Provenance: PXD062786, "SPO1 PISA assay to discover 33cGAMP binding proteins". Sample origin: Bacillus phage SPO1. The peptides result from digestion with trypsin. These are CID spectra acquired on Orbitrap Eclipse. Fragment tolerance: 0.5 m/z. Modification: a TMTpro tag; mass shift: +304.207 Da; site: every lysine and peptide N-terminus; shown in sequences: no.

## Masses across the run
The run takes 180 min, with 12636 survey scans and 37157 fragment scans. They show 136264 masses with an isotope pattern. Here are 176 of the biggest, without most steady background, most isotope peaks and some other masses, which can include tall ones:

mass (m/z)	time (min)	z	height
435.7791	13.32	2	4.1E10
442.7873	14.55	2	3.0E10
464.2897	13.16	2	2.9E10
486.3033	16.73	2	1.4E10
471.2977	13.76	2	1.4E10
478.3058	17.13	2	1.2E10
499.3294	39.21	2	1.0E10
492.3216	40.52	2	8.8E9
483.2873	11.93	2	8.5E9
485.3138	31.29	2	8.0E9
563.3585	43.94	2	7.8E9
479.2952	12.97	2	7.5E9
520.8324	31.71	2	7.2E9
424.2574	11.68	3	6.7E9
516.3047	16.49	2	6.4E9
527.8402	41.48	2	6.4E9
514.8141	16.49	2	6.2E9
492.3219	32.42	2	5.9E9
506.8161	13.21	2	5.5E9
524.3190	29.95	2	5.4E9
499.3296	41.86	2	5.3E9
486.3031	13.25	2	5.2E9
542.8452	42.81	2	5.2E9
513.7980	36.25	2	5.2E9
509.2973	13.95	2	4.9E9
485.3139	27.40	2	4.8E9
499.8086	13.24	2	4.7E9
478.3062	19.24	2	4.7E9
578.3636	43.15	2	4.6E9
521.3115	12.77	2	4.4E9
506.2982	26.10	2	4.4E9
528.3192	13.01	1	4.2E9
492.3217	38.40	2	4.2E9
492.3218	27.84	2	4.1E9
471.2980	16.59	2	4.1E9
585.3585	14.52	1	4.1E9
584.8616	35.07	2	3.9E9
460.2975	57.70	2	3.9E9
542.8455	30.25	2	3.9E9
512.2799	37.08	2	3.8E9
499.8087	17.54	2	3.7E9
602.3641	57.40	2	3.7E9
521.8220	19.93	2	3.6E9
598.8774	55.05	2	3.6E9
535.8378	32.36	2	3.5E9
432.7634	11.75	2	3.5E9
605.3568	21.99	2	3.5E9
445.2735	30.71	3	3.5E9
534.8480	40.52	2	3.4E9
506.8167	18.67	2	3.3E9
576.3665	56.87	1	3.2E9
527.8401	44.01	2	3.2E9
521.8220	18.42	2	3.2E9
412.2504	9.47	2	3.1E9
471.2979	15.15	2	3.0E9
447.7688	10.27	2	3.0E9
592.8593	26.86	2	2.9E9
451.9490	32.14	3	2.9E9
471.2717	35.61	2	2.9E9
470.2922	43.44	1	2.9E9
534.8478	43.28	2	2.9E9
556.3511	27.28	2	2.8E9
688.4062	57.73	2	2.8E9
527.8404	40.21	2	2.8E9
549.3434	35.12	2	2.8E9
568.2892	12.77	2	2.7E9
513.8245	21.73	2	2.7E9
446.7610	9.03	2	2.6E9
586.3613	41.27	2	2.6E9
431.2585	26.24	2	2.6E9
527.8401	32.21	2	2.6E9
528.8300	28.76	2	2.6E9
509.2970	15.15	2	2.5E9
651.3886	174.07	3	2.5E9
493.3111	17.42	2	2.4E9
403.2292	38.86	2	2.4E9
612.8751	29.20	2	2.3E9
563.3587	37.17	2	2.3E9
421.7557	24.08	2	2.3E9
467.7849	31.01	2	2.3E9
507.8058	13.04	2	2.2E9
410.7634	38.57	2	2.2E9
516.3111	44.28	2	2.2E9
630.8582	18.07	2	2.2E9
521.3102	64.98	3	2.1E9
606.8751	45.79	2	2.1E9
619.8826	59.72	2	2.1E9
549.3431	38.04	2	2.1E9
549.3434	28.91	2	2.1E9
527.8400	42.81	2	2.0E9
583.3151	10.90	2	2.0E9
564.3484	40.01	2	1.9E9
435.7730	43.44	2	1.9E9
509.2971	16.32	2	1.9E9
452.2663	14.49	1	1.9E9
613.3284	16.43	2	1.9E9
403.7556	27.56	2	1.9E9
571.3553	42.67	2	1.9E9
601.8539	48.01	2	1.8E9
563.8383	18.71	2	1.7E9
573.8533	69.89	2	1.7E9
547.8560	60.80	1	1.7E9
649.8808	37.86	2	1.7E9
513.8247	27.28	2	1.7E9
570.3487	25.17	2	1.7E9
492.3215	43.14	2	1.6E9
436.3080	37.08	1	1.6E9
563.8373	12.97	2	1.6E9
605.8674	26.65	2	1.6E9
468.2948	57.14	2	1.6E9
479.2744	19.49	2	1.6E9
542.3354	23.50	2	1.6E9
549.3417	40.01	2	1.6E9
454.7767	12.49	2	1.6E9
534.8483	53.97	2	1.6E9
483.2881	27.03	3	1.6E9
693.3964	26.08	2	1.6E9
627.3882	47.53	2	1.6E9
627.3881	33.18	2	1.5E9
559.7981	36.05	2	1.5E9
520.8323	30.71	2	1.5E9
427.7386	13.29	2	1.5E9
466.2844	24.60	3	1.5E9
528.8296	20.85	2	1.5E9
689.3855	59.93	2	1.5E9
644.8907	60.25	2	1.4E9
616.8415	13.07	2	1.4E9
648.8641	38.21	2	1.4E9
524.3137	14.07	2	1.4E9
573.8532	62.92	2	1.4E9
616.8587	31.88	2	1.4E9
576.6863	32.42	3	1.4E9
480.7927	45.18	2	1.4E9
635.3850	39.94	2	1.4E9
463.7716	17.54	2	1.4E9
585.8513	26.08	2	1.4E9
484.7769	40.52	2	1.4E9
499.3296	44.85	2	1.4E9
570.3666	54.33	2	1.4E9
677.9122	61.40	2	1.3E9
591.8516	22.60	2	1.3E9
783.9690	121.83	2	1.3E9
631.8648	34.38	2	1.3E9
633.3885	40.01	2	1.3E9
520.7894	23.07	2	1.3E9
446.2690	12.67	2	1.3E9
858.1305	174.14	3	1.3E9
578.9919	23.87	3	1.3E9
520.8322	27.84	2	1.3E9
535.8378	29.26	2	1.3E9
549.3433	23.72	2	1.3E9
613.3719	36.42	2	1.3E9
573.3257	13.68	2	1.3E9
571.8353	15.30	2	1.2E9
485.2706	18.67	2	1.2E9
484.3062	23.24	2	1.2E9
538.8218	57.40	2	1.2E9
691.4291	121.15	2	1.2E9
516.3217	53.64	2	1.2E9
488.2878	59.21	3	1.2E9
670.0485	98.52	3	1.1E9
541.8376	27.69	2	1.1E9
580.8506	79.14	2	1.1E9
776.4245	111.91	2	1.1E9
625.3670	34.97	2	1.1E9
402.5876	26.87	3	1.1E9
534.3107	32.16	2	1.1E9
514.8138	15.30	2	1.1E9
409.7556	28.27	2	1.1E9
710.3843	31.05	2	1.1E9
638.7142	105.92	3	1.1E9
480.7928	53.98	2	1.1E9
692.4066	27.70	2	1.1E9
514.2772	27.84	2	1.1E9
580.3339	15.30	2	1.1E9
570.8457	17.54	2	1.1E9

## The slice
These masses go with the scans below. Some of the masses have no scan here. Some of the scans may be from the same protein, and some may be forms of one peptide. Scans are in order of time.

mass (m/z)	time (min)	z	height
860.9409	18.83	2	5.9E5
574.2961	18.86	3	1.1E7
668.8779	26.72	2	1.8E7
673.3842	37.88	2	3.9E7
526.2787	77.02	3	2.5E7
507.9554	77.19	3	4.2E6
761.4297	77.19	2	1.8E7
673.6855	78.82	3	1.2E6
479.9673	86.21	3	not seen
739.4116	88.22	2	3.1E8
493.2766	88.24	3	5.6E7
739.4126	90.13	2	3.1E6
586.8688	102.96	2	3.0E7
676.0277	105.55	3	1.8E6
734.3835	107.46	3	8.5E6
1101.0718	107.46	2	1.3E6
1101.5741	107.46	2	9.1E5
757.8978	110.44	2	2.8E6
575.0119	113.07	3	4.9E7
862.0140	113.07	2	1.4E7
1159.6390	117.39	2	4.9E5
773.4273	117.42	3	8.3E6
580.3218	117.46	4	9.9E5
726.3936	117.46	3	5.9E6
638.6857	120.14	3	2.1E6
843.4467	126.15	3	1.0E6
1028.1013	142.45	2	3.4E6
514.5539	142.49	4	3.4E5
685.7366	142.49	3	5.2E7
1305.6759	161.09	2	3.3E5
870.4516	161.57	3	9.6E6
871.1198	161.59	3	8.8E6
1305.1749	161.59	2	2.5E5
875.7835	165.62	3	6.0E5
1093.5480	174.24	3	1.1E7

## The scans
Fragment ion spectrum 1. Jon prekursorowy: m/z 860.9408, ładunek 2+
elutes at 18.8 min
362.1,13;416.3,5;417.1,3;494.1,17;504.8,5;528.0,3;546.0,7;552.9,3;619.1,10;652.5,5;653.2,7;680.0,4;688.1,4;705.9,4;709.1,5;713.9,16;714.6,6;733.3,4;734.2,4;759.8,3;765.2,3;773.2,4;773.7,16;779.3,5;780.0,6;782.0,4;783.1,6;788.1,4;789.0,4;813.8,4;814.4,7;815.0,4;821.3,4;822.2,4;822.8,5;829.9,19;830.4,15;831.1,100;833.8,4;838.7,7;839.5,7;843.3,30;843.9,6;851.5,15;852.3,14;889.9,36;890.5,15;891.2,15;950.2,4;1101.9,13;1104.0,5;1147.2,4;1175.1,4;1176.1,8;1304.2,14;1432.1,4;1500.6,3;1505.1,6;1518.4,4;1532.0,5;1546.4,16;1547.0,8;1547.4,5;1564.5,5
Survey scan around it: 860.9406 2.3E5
Sequence: GTRPDTNEEIER 95%
Explained peaks:
* 546.0 = y4
* 789.0 = y6
* 889.9 = y7
* 680.0 = y11²⁺
* 362.1 = b1
* 619.1 = b3
* 831.1 = b5
* 1304.2 = b9
* 1546.4 = b11
* 773.7 = b11²⁺
* 528.0 = y4-H2O
* 494.1 = y8-H2O²⁺
* 688.1 = a4
* 851.5 = precursor-H2O²⁺

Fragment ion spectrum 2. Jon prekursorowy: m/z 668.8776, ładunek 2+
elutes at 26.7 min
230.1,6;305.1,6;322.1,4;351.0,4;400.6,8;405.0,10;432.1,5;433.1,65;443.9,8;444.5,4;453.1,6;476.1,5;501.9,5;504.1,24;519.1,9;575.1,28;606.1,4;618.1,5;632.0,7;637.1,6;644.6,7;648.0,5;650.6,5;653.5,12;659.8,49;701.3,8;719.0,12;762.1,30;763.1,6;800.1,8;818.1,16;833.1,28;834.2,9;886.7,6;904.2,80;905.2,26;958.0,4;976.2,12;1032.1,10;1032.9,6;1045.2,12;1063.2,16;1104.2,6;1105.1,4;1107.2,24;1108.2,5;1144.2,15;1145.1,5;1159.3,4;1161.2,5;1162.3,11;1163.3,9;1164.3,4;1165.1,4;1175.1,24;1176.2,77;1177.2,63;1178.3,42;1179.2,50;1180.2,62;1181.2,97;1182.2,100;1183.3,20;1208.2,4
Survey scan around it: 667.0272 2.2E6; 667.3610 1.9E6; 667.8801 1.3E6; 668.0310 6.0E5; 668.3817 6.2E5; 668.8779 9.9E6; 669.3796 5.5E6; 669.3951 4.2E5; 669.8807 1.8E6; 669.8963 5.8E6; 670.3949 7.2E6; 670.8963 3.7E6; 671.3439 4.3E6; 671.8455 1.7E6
Sequence: QAAGSVSASVR 99%
Explained peaks:
* 519.1 = y5
* 618.1 = y6
* 762.1 = y8
* 833.1 = y9
* 904.2 = y10
* 433.1 = b1
* 504.1 = b2
* 575.1 = b3
* 632.0 = b4
* 719.0 = b5
* 818.1 = b6
* 976.2 = b8
* 1063.2 = b9
* 1162.3 = b10
* 501.9 = y5-NH3
* 800.1 = b6-H2O
* 1045.2 = b9-H2O
* 1144.2 = b10-H2O
* 405.0 = a1
* 476.1 = a2
* 659.8 = precursor-H2O²⁺
* 763.1 = y8 isotope
* 834.2 = y9 isotope
* 1145.1 = b10-H2O isotope
* 1163.3 = b10 isotope

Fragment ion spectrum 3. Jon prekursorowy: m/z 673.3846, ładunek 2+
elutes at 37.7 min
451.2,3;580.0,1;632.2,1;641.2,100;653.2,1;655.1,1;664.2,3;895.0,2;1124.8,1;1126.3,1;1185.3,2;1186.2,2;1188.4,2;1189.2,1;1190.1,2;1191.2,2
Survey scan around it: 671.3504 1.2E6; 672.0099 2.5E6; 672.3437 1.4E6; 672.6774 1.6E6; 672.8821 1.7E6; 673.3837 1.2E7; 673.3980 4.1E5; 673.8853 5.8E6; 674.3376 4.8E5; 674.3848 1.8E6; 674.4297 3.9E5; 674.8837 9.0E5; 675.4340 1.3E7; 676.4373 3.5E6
Sequence: GGSM[Oxidation]IEK 90%
Explained peaks:
* 451.2 = y1
* 664.2 = precursor-H2O²⁺

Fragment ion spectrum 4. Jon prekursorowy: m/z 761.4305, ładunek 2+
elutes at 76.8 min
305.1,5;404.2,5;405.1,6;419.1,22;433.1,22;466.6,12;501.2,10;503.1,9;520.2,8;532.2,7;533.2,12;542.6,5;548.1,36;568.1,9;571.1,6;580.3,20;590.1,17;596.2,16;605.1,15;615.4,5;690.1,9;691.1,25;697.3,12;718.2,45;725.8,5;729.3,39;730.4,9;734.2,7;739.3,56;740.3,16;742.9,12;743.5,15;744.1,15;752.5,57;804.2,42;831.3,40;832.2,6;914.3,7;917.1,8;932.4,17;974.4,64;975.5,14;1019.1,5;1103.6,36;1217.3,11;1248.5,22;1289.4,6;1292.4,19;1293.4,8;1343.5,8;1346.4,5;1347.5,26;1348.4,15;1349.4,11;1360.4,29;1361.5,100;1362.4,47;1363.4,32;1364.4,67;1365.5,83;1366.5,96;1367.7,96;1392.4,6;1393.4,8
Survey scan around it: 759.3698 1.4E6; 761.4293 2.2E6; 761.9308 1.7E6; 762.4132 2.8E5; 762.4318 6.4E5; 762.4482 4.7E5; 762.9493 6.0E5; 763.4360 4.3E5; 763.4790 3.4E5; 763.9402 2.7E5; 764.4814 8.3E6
Sequence: NEGILTSTGAVR 99%
Explained peaks:
* 503.1 = y5
* 590.1 = y6
* 691.1 = y7
* 804.2 = y8
* 974.4 = y10
* 1103.6 = y11
* 419.1 = b1
* 548.1 = b2
* 605.1 = b3
* 718.2 = b4
* 831.3 = b5
* 932.4 = b6
* 1248.5 = b10
* 1347.5 = b11
* 914.3 = b6-H2O
* 520.2 = a2
* 752.5 = precursor-H2O²⁺
* 832.2 = b5 isotope
* 975.5 = y10 isotope
* 1348.4 = b11 isotope

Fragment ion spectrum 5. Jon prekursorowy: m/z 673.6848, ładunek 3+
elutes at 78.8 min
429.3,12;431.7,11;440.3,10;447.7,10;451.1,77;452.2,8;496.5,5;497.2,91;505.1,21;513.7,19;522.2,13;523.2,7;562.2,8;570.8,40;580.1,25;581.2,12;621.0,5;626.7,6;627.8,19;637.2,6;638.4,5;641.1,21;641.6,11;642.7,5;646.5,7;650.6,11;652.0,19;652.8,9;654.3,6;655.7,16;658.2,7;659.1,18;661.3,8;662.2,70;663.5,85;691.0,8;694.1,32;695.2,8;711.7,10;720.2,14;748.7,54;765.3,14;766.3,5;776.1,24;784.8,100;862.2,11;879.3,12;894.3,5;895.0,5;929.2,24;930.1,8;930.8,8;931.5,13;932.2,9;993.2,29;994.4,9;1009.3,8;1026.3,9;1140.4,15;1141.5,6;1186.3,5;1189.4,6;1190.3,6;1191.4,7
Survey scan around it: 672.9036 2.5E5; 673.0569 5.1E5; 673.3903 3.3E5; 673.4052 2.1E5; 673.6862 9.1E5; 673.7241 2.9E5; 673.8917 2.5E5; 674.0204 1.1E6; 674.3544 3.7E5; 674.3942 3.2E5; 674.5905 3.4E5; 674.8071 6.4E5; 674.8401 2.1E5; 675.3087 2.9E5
Sequence: AM[Oxidation]QENVFNANEK 99%
Explained peaks:
* 451.1 = y1
* 580.1 = y2
* 694.1 = y3
* 765.3 = y4
* 879.3 = y5
* 1026.3 = y6
* 513.7 = y6²⁺
* 748.7 = y10²⁺
* 894.3 = b5
* 993.2 = b6
* 497.2 = b6²⁺
* 1140.4 = b7
* 570.8 = b7²⁺
* 627.8 = b8²⁺
* 663.5 = b9²⁺
* 720.2 = b10²⁺
* 784.8 = b11²⁺
* 562.2 = y2-H2O
* 1009.3 = y6-NH3
* 654.3 = b9-H2O²⁺
* 452.2 = y1 isotope
* 581.2 = y2 isotope
* 695.2 = y3 isotope
* 766.3 = y4 isotope
* 994.4 = b6 isotope
* 1141.5 = b7 isotope

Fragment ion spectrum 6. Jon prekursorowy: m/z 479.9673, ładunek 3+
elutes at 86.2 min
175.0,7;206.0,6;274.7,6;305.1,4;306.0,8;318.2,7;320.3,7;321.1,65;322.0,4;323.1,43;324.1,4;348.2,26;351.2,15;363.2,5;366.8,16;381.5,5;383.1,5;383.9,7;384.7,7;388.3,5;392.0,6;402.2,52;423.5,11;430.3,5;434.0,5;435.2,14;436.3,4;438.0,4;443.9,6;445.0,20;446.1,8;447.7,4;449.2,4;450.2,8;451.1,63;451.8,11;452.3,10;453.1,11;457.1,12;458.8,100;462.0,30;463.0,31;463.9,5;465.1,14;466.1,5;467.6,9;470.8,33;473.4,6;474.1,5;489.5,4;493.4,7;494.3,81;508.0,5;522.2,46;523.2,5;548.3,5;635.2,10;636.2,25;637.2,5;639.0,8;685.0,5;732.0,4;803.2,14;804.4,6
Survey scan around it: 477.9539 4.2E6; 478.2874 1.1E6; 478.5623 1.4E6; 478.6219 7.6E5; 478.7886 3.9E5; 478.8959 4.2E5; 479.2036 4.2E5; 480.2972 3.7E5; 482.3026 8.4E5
Sequence: EVQAALAK 85%
Explained peaks:
* 451.1 = y1
* 522.2 = y2
* 635.2 = y3
* 453.1 = y6²⁺
* 434.0 = b1
* 366.8 = b4²⁺
* 803.2 = b5
* 402.2 = b5²⁺
* 458.8 = b6²⁺
* 494.3 = b7²⁺
* 523.2 = y2 isotope
* 804.4 = b5 isotope

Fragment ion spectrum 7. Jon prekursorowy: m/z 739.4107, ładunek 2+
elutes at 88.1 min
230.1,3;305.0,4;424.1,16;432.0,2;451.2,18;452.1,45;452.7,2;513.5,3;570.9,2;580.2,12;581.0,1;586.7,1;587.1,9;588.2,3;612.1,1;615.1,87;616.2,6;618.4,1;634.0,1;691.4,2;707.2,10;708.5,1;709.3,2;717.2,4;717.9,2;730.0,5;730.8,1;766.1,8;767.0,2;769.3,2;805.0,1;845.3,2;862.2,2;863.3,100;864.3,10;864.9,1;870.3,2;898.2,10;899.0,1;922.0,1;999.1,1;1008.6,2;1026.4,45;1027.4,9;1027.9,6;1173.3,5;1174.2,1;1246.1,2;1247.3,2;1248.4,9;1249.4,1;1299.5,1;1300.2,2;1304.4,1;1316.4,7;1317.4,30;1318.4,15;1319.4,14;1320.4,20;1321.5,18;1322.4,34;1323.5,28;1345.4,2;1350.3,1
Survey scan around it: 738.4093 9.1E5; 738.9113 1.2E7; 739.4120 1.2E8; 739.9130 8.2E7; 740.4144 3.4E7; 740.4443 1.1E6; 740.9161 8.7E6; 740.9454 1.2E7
Sequence: FYPGEEK 99%
Explained peaks:
* 451.2 = y1
* 580.2 = y2
* 709.3 = y3
* 766.1 = y4
* 863.3 = y5
* 432.0 = y5²⁺
* 1026.4 = y6
* 513.5 = y6²⁺
* 452.1 = b1
* 615.1 = b2
* 898.2 = b5
* 845.3 = y5-H2O
* 424.1 = a1
* 587.1 = a2
* 581.0 = y2 isotope
* 616.2 = b2 isotope
* 767.0 = y4 isotope
* 864.3 = y5 isotope

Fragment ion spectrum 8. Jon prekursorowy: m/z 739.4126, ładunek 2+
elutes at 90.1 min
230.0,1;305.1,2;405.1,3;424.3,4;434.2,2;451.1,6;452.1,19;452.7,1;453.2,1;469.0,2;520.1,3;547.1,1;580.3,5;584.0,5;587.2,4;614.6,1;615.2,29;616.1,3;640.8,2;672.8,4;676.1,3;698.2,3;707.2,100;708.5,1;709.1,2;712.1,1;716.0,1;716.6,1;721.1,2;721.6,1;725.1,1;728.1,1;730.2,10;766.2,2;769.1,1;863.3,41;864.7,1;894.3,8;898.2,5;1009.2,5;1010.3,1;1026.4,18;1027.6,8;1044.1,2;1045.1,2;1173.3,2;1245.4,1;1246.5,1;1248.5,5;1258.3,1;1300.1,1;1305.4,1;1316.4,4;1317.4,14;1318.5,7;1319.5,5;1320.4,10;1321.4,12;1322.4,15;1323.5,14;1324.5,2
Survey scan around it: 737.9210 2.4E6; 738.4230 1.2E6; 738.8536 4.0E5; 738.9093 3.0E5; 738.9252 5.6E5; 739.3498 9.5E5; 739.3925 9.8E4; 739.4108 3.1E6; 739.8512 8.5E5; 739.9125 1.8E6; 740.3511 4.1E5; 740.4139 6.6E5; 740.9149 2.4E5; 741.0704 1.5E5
Same precursor as scan 7, but 2 min later. The peaks in common include scan 7's b1, b2, b5, y1, y2, y5 and y6.
Sequence: FYPGEEK 99%
Explained peaks:
* 451.1 = y1
* 580.3 = y2
* 863.3 = y5
* 1026.4 = y6
* 452.1 = b1
* 615.2 = b2
* 898.2 = b5
* 434.2 = y1-NH3
* 424.3 = a1
* 587.2 = a2
* 730.2 = precursor-H2O²⁺
* 616.1 = b2 isotope
* 1027.6 = y6 isotope

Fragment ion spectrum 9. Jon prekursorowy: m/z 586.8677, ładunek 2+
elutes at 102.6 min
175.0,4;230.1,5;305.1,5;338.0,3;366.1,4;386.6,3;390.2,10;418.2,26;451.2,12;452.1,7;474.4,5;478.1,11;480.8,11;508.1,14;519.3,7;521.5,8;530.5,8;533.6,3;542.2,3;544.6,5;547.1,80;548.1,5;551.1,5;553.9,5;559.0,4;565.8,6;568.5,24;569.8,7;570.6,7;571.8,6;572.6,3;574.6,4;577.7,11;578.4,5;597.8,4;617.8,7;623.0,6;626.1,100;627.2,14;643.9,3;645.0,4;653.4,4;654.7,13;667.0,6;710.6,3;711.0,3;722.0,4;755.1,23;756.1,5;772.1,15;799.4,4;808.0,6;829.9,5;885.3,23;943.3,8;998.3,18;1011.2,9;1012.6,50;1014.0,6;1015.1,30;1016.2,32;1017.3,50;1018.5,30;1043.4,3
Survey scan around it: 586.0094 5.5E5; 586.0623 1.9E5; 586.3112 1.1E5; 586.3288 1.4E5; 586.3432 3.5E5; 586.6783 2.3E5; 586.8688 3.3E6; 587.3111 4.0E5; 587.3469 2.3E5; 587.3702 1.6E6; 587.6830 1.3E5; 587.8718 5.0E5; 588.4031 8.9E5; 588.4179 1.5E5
Sequence: IEPGAIIR 90%
Explained peaks:
* 175.0 = y1
* 626.1 = y6
* 755.1 = y7
* 418.2 = b1
* 547.1 = b2
* 772.1 = b5
* 885.3 = b6
* 998.3 = b7
* 577.7 = precursor-H2O²⁺
* 548.1 = b2 isotope
* 627.2 = y6 isotope
* 756.1 = y7 isotope

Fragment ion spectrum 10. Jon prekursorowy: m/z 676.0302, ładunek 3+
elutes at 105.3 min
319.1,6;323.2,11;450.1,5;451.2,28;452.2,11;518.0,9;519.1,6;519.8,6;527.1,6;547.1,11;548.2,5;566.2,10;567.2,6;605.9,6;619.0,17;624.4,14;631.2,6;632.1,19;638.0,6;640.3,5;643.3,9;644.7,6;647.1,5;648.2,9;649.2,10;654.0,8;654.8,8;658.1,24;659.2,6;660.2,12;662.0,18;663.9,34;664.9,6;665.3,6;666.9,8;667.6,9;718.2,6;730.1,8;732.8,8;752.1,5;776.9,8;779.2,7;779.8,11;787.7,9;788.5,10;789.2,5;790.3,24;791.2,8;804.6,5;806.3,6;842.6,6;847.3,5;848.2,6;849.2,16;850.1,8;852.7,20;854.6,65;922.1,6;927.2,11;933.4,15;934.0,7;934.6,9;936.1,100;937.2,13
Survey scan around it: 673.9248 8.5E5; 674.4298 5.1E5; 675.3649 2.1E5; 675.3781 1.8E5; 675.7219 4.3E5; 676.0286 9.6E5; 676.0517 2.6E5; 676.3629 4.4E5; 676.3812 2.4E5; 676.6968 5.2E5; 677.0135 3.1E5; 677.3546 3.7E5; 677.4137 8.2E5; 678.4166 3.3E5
Sequence: unidentified

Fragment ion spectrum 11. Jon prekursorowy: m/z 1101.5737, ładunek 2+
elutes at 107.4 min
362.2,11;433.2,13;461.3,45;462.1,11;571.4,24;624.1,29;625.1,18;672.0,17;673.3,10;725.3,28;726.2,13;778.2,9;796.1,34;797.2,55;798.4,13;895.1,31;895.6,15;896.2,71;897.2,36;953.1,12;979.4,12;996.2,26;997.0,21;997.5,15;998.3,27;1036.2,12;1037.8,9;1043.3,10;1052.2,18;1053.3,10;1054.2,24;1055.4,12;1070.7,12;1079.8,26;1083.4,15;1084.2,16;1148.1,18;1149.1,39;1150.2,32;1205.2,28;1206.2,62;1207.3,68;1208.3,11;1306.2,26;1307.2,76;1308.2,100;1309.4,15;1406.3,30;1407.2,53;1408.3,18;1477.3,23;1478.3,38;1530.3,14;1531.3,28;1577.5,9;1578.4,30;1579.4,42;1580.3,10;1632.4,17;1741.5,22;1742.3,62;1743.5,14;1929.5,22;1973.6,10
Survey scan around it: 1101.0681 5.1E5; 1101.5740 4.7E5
Sequence: GVYTAVTGPSYETPAEVR isolated at M+1 99%
Explained peaks:
* 672.0 = y6
* 1148.1 = y10
* 1205.2 = y11
* 1306.2 = y12
* 1577.5 = y15
* 624.1 = b3
* 725.3 = b4
* 796.1 = b5
* 895.1 = b6
* 996.2 = b7
* 778.2 = b5-H2O
* 726.2 = b4 isotope

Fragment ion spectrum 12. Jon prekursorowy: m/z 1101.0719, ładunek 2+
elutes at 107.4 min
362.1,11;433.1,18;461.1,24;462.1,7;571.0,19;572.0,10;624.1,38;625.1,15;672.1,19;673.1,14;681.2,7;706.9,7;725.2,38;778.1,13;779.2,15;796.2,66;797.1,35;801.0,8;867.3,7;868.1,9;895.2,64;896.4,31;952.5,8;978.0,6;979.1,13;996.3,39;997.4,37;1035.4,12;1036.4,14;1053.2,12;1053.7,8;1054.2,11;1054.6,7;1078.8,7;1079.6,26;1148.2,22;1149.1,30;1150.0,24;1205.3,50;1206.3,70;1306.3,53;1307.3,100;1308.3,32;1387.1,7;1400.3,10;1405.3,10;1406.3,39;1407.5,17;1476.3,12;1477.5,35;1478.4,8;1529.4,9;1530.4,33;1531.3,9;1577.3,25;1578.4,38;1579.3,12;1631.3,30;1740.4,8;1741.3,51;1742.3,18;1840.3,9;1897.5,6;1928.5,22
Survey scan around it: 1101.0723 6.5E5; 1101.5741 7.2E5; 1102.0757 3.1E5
Sequence: GVYTAVTGPSYETPAEVR 99%
Explained peaks:
* 571.0 = y5
* 672.1 = y6
* 801.0 = y7
* 1148.2 = y10
* 1205.3 = y11
* 1306.3 = y12
* 1476.3 = y14
* 362.1 = b1
* 461.1 = b2
* 624.1 = b3
* 725.2 = b4
* 796.2 = b5
* 895.2 = b6
* 996.3 = b7
* 1053.2 = b8
* 1529.4 = b12
* 706.9 = b4-H2O
* 778.1 = b5-H2O
* 1035.4 = b8-H2O
* 433.1 = a2
* 867.3 = a6
* 462.1 = b2 isotope
* 625.1 = b3 isotope
* 797.1 = b5 isotope
* 896.4 = b6 isotope

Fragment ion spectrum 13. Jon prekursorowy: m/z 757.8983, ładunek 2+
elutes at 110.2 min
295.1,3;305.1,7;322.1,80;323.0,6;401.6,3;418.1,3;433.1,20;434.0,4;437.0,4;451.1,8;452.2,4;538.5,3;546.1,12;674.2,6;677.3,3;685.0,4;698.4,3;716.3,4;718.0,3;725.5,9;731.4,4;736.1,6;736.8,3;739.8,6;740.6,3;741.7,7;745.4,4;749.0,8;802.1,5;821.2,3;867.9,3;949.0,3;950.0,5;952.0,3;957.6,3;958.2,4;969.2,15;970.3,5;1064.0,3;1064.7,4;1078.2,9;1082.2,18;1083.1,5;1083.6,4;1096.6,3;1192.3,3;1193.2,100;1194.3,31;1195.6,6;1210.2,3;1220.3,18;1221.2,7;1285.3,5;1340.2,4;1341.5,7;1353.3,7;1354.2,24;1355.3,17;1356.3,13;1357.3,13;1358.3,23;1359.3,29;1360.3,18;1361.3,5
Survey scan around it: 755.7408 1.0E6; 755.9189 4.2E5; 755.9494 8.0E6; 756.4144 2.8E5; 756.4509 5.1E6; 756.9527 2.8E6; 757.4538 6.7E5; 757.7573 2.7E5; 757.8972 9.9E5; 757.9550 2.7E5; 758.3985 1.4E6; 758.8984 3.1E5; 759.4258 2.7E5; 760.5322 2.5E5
Sequence: QIGAQFEDFR 99%
Explained peaks:
* 322.1 = y2
* 437.0 = y3
* 969.2 = y8
* 1082.2 = y9
* 433.1 = b1
* 546.1 = b2
* 674.2 = b4
* 802.1 = b5
* 1078.2 = b7
* 1193.2 = b8
* 749.0 = precursor-H2O²⁺
* 434.0 = b1 isotope
* 970.3 = y8 isotope
* 1083.1 = y9 isotope
* 1194.3 = b8 isotope

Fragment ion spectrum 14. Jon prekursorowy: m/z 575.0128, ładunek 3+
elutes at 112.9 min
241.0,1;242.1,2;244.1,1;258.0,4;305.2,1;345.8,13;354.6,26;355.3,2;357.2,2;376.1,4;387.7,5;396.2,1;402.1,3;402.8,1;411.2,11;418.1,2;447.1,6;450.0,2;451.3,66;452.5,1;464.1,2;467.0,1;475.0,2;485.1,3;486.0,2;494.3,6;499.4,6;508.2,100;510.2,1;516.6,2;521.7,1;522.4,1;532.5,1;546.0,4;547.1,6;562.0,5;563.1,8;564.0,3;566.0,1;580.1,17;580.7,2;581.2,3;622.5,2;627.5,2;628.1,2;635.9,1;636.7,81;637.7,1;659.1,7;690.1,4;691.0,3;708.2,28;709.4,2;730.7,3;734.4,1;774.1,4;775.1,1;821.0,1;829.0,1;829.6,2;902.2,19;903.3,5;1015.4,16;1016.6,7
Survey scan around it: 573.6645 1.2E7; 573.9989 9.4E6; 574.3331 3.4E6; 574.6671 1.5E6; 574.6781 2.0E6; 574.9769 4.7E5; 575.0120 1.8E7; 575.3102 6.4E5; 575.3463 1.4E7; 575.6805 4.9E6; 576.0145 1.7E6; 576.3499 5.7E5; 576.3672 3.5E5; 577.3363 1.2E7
Sequence: LQIDQIQEK 99%
Explained peaks:
* 580.1 = y2
* 708.2 = y3
* 354.6 = y3²⁺
* 411.2 = y4²⁺
* 546.0 = b2
* 659.1 = b3
* 774.1 = b4
* 902.2 = b5
* 451.3 = b5²⁺
* 1015.4 = b6
* 508.2 = b6²⁺
* 636.7 = b8²⁺
* 562.0 = y2-H2O
* 690.1 = y3-H2O
* 775.1 = b4 isotope
* 903.3 = b5 isotope

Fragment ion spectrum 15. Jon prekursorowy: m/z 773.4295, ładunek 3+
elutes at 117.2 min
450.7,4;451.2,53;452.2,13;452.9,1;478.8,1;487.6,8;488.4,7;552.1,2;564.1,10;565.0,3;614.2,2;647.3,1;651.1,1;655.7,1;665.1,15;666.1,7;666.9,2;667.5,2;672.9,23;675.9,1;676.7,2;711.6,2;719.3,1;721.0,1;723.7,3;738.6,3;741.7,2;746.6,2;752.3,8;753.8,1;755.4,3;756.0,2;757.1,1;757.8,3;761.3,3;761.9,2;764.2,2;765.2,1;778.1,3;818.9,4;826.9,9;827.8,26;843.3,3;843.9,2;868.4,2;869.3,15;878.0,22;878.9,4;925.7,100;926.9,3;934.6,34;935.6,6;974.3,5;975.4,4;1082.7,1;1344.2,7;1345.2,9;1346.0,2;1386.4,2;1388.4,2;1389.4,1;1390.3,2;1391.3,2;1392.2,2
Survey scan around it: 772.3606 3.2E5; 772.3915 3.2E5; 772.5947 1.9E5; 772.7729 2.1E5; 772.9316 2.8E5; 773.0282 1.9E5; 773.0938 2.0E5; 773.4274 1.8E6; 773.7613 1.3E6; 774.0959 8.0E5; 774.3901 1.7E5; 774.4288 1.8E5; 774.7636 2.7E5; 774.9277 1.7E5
Sequence: QTYDSTTNEPIVTIK 99%
Explained peaks:
* 451.2 = y1
* 564.1 = y2
* 665.1 = y3
* 764.2 = y4
* 974.3 = y6
* 487.6 = y6²⁺
* 1344.2 = b9
* 672.9 = b9²⁺
* 827.8 = b12²⁺
* 878.0 = b13²⁺
* 934.6 = b14²⁺
* 925.7 = b14-H2O²⁺
* 869.3 = b13-H2O²⁺ or b13-NH3²⁺
* 452.2 = y1 isotope
* 565.0 = y2 isotope
* 666.1 = y3 isotope
* 765.2 = y4 isotope
* 975.4 = y6 isotope

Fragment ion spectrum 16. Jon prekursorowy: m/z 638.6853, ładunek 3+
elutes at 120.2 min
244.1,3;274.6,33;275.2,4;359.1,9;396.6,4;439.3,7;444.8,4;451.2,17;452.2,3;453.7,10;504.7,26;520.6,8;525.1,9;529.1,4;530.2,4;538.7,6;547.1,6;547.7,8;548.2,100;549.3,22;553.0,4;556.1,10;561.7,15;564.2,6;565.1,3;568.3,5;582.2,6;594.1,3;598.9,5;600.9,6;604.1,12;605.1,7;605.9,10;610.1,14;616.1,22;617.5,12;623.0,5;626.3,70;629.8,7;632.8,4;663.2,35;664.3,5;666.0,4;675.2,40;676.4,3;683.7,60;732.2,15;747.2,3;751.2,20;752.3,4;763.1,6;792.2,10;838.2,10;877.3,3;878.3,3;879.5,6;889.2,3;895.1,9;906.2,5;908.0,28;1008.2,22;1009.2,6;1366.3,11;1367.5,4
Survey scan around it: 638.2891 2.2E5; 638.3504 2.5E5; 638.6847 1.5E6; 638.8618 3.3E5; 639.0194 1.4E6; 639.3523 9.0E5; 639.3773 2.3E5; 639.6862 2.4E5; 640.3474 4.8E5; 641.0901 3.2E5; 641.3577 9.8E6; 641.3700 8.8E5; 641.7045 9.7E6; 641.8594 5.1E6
Sequence: AEVFSGLNEDPK 99%
Explained peaks:
* 451.2 = y1
* 548.2 = y2
* 274.6 = y2²⁺
* 663.2 = y3
* 792.2 = y4
* 396.6 = y4²⁺
* 906.2 = y5
* 453.7 = y5²⁺
* 538.7 = y7²⁺
* 582.2 = y8²⁺
* 604.1 = b3
* 751.2 = b4
* 838.2 = b5
* 895.1 = b6
* 1008.2 = b7
* 504.7 = b7²⁺
* 561.7 = b8²⁺
* 626.3 = b9²⁺
* 1366.3 = b10
* 683.7 = b10²⁺
* 732.2 = b11²⁺
* 889.2 = y5-NH3
* 877.3 = b6-H2O
* 617.5 = b9-H2O²⁺ or b9-NH3²⁺
* 675.2 = b10-H2O²⁺ or b10-NH3²⁺
* 452.2 = y1 isotope
* 549.3 = y2 isotope
* 664.3 = y3 isotope
* 752.3 = b4 isotope
* 1009.2 = b7 isotope

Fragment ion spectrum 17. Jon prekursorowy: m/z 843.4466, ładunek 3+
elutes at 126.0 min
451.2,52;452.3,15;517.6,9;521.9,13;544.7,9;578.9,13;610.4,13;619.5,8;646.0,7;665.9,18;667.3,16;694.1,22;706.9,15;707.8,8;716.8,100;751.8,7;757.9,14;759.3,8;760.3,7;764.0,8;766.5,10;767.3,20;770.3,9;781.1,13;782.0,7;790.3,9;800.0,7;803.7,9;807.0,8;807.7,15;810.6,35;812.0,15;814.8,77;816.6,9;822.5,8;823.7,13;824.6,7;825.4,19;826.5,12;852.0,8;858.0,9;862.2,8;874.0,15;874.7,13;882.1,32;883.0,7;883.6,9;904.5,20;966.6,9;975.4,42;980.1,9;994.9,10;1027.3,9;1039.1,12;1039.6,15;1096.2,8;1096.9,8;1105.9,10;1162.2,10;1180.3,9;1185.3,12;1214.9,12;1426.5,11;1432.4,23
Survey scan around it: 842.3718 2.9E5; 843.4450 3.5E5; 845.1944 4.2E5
Sequence: QVDDAASDLNVTLTDSQK 90%
Explained peaks:
* 451.2 = y1
* 578.9 = y2
* 665.9 = y3
* 781.1 = y4
* 882.1 = y5
* 1096.2 = y7
* 883.6 = y14²⁺
* 610.4 = b9²⁺
* 667.3 = b10²⁺
* 1432.4 = b11
* 716.8 = b11²⁺
* 767.3 = b12²⁺
* 823.7 = b13²⁺
* 874.0 = b14²⁺
* 975.4 = b16²⁺
* 764.0 = y4-NH3
* 646.0 = y9-H2O²⁺
* 814.8 = b13-H2O²⁺
* 1039.1 = b17²⁺ or y17-H2O²⁺
* 452.3 = y1 isotope
* 782.0 = y4 isotope
* 883.0 = y5 isotope

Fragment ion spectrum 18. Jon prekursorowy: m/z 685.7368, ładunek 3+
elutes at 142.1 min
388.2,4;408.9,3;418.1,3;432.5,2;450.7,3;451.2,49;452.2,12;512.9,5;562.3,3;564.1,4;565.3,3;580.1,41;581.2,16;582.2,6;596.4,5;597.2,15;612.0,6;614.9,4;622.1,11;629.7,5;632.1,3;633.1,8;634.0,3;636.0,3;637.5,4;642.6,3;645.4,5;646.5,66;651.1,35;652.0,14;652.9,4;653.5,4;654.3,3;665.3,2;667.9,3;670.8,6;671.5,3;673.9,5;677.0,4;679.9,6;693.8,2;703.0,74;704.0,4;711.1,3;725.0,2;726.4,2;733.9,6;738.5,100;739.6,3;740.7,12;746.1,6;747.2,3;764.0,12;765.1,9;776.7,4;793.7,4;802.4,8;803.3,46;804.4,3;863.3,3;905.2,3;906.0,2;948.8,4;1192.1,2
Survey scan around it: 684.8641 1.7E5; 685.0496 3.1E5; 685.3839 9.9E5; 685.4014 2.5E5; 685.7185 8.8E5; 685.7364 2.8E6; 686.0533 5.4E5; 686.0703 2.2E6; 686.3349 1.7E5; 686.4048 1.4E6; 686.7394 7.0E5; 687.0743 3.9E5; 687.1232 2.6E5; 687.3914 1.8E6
Sequence: IYVPQTGEVIAEK 99%
Explained peaks:
* 451.2 = y1
* 580.1 = y2
* 651.1 = y3
* 764.0 = y4
* 863.3 = y5
* 418.1 = b1
* 905.2 = b5
* 597.2 = b8²⁺
* 646.5 = b9²⁺
* 703.0 = b10²⁺
* 738.5 = b11²⁺
* 803.3 = b12²⁺
* 452.2 = y1 isotope
* 652.0 = y3 isotope

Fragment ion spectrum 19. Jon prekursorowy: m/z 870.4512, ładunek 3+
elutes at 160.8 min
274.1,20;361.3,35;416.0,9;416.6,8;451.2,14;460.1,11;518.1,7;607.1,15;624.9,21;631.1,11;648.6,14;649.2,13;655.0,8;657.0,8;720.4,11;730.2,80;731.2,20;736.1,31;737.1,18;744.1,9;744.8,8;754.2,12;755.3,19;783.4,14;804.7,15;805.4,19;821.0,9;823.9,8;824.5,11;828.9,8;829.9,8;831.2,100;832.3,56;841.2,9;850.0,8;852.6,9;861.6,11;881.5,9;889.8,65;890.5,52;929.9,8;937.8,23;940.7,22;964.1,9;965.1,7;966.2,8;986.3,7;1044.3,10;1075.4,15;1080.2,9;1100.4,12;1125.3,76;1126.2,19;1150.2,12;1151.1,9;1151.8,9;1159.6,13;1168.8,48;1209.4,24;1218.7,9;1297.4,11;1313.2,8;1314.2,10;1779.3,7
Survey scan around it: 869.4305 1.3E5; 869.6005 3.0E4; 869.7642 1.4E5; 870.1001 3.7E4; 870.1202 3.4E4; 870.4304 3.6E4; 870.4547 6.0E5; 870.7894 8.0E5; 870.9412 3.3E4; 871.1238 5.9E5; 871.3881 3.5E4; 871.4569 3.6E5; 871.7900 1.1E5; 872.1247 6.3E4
Sequence: VNIVTPDGPVYDADIEM[Oxidation]VSVR 99%
Explained peaks:
* 274.1 = y2
* 361.3 = y3
* 460.1 = y4
* 607.1 = y5
* 736.1 = y6
* 964.1 = y8
* 1150.2 = y10
* 1313.2 = y11
* 657.0 = y11²⁺
* 755.3 = y13²⁺
* 841.2 = y15²⁺
* 889.8 = y16²⁺
* 940.7 = y17²⁺
* 631.1 = b3
* 831.2 = b5
* 1100.4 = b8
* 823.9 = b13²⁺
* 937.8 = b15²⁺
* 1075.4 = b17²⁺
* 1125.3 = b18²⁺
* 1168.8 = b19²⁺
* 1159.6 = b19-H2O²⁺
* 730.2 = b4 or b11²⁺
* 737.1 = y6 isotope
* 832.3 = b5 isotope
* 965.1 = y8 isotope
* 1151.1 = y10 isotope

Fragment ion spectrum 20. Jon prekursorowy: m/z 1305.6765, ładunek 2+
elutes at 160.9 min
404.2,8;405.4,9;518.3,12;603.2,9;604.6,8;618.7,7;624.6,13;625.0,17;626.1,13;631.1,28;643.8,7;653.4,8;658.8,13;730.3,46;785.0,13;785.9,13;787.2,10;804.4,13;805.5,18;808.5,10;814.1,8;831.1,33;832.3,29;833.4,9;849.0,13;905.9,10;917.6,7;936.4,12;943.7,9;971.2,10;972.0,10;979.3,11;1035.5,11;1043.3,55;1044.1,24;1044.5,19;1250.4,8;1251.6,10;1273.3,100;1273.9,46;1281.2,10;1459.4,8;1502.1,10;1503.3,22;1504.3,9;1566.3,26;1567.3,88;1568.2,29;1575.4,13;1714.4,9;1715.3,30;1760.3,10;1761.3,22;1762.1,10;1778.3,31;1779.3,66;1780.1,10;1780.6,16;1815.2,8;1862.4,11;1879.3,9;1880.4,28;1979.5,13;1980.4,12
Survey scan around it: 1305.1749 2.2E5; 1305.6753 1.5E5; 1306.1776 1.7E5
Sequence: VNIVTPDGPVYDADIEM[Oxidation]VSVR isolated at M+1 80%
Explained peaks:
* 849.0 = y7
* 1035.5 = y9
* 404.2 = b1
* 518.3 = b2
* 631.1 = b3
* 730.3 = b4
* 831.1 = b5
* 1043.3 = b7
* 1459.4 = b11
* 814.1 = b5-NH3
* 603.2 = a3

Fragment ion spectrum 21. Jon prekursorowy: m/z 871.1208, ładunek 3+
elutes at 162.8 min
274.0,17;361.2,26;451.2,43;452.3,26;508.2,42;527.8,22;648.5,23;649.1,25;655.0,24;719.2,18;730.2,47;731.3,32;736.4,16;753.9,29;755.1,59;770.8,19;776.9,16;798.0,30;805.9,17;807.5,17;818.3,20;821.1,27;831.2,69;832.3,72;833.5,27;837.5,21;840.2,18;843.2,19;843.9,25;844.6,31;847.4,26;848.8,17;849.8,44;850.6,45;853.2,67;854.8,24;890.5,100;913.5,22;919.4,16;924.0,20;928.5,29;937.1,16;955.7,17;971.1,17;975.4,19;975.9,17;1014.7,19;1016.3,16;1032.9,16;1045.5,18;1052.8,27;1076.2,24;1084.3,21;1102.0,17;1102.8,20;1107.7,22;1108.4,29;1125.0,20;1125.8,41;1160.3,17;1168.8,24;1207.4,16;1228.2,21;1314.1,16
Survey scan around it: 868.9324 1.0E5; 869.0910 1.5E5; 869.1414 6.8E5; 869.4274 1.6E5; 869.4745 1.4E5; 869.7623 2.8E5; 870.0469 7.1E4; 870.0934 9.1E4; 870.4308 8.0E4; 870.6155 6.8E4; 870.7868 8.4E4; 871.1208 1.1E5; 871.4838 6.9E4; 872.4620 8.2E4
Sequence: VNIVTPDGPVYDADIEM[Oxidation]VSVR isolated at M+2 60%
Explained peaks:
* 274.0 = y2
* 361.2 = y3
* 736.4 = y6
* 849.8 = y7
* 755.1 = y13²⁺
* 928.5 = b6
* 649.1 = b10²⁺
* 1125.0 = b18²⁺
* 1168.8 = b19²⁺
* 719.2 = y6-NH3
* 730.2 = b11²⁺ or b4

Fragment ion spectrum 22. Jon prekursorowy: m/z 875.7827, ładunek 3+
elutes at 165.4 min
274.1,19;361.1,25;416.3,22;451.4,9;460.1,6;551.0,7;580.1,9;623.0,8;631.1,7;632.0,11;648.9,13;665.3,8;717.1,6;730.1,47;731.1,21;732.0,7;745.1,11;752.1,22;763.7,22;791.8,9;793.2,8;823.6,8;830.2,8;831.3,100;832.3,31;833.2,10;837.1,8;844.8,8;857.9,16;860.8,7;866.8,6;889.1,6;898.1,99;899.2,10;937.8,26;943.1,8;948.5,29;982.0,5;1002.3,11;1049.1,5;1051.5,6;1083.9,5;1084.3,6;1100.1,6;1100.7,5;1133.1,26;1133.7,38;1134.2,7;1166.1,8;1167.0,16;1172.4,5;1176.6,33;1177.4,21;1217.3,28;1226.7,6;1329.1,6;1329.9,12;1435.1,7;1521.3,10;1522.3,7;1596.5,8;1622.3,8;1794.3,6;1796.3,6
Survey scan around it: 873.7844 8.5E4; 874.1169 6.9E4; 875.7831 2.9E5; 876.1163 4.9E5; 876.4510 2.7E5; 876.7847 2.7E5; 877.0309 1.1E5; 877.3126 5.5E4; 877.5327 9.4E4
Against scan 19, this peptide measures about 15.99 Da heavier. Recurring here: that scan's b3, b5, b8, b13²⁺, b15²⁺, y2, y3 and y4. Shifted by that mass, divided by the ion's charge: that scan's b18²⁺ to 1133.1, b19²⁺ to 1176.6, y5 to 623.0, y6 to 752.1, y11²⁺ to 665.3.
Sequence: VNIVTPDGPVYDADIEM[Dioxidation]VSVR 90%
Explained peaks:
* 274.1 = y2
* 361.1 = y3
* 460.1 = y4
* 623.0 = y5
* 752.1 = y6
* 1051.5 = y9
* 665.3 = y11²⁺
* 763.7 = y13²⁺
* 791.8 = y14²⁺
* 898.1 = y16²⁺
* 948.5 = y17²⁺
* 631.1 = b3
* 831.3 = b5
* 416.3 = b5²⁺
* 1100.7 = b8
* 648.9 = b10²⁺
* 823.6 = b13²⁺
* 937.8 = b15²⁺
* 1002.3 = b16²⁺
* 1133.1 = b18²⁺
* 1176.6 = b19²⁺
* 1217.3 = b20-H2O²⁺
* 730.1 = b11²⁺ or b4
* 832.3 = b5 isotope

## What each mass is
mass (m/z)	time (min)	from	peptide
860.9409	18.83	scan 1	GTRPDTNEEIER
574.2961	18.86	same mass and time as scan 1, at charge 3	GTRPDTNEEIER
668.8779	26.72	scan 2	QAAGSVSASVR
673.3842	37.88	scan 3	GGSM[Oxidation]IEK
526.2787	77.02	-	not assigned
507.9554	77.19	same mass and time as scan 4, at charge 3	NEGILTSTGAVR
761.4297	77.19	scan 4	NEGILTSTGAVR
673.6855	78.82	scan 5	AM[Oxidation]QENVFNANEK
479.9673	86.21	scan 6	EVQAALAK
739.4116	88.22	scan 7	FYPGEEK
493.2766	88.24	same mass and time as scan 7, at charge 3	FYPGEEK
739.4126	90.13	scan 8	FYPGEEK
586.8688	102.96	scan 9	IEPGAIIR
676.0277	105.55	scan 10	not assigned
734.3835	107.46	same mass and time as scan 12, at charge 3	GVYTAVTGPSYETPAEVR
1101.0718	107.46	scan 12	GVYTAVTGPSYETPAEVR
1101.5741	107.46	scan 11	GVYTAVTGPSYETPAEVR isolated at M+1
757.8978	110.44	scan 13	QIGAQFEDFR
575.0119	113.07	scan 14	LQIDQIQEK
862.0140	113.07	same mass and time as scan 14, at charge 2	LQIDQIQEK
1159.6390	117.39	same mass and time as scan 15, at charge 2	QTYDSTTNEPIVTIK
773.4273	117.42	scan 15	QTYDSTTNEPIVTIK
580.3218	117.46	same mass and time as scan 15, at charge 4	QTYDSTTNEPIVTIK
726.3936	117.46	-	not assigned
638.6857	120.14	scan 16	AEVFSGLNEDPK
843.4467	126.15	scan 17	QVDDAASDLNVTLTDSQK
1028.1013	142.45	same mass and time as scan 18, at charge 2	IYVPQTGEVIAEK
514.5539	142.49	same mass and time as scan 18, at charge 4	IYVPQTGEVIAEK
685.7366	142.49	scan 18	IYVPQTGEVIAEK
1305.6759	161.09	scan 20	VNIVTPDGPVYDADIEM[Oxidation]VSVR isolated at M+1 (uncertain)
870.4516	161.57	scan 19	VNIVTPDGPVYDADIEM[Oxidation]VSVR
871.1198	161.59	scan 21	VNIVTPDGPVYDADIEM[Oxidation]VSVR isolated at M+2 (uncertain)
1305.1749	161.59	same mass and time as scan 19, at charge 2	VNIVTPDGPVYDADIEM[Oxidation]VSVR
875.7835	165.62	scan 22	VNIVTPDGPVYDADIEM[Dioxidation]VSVR
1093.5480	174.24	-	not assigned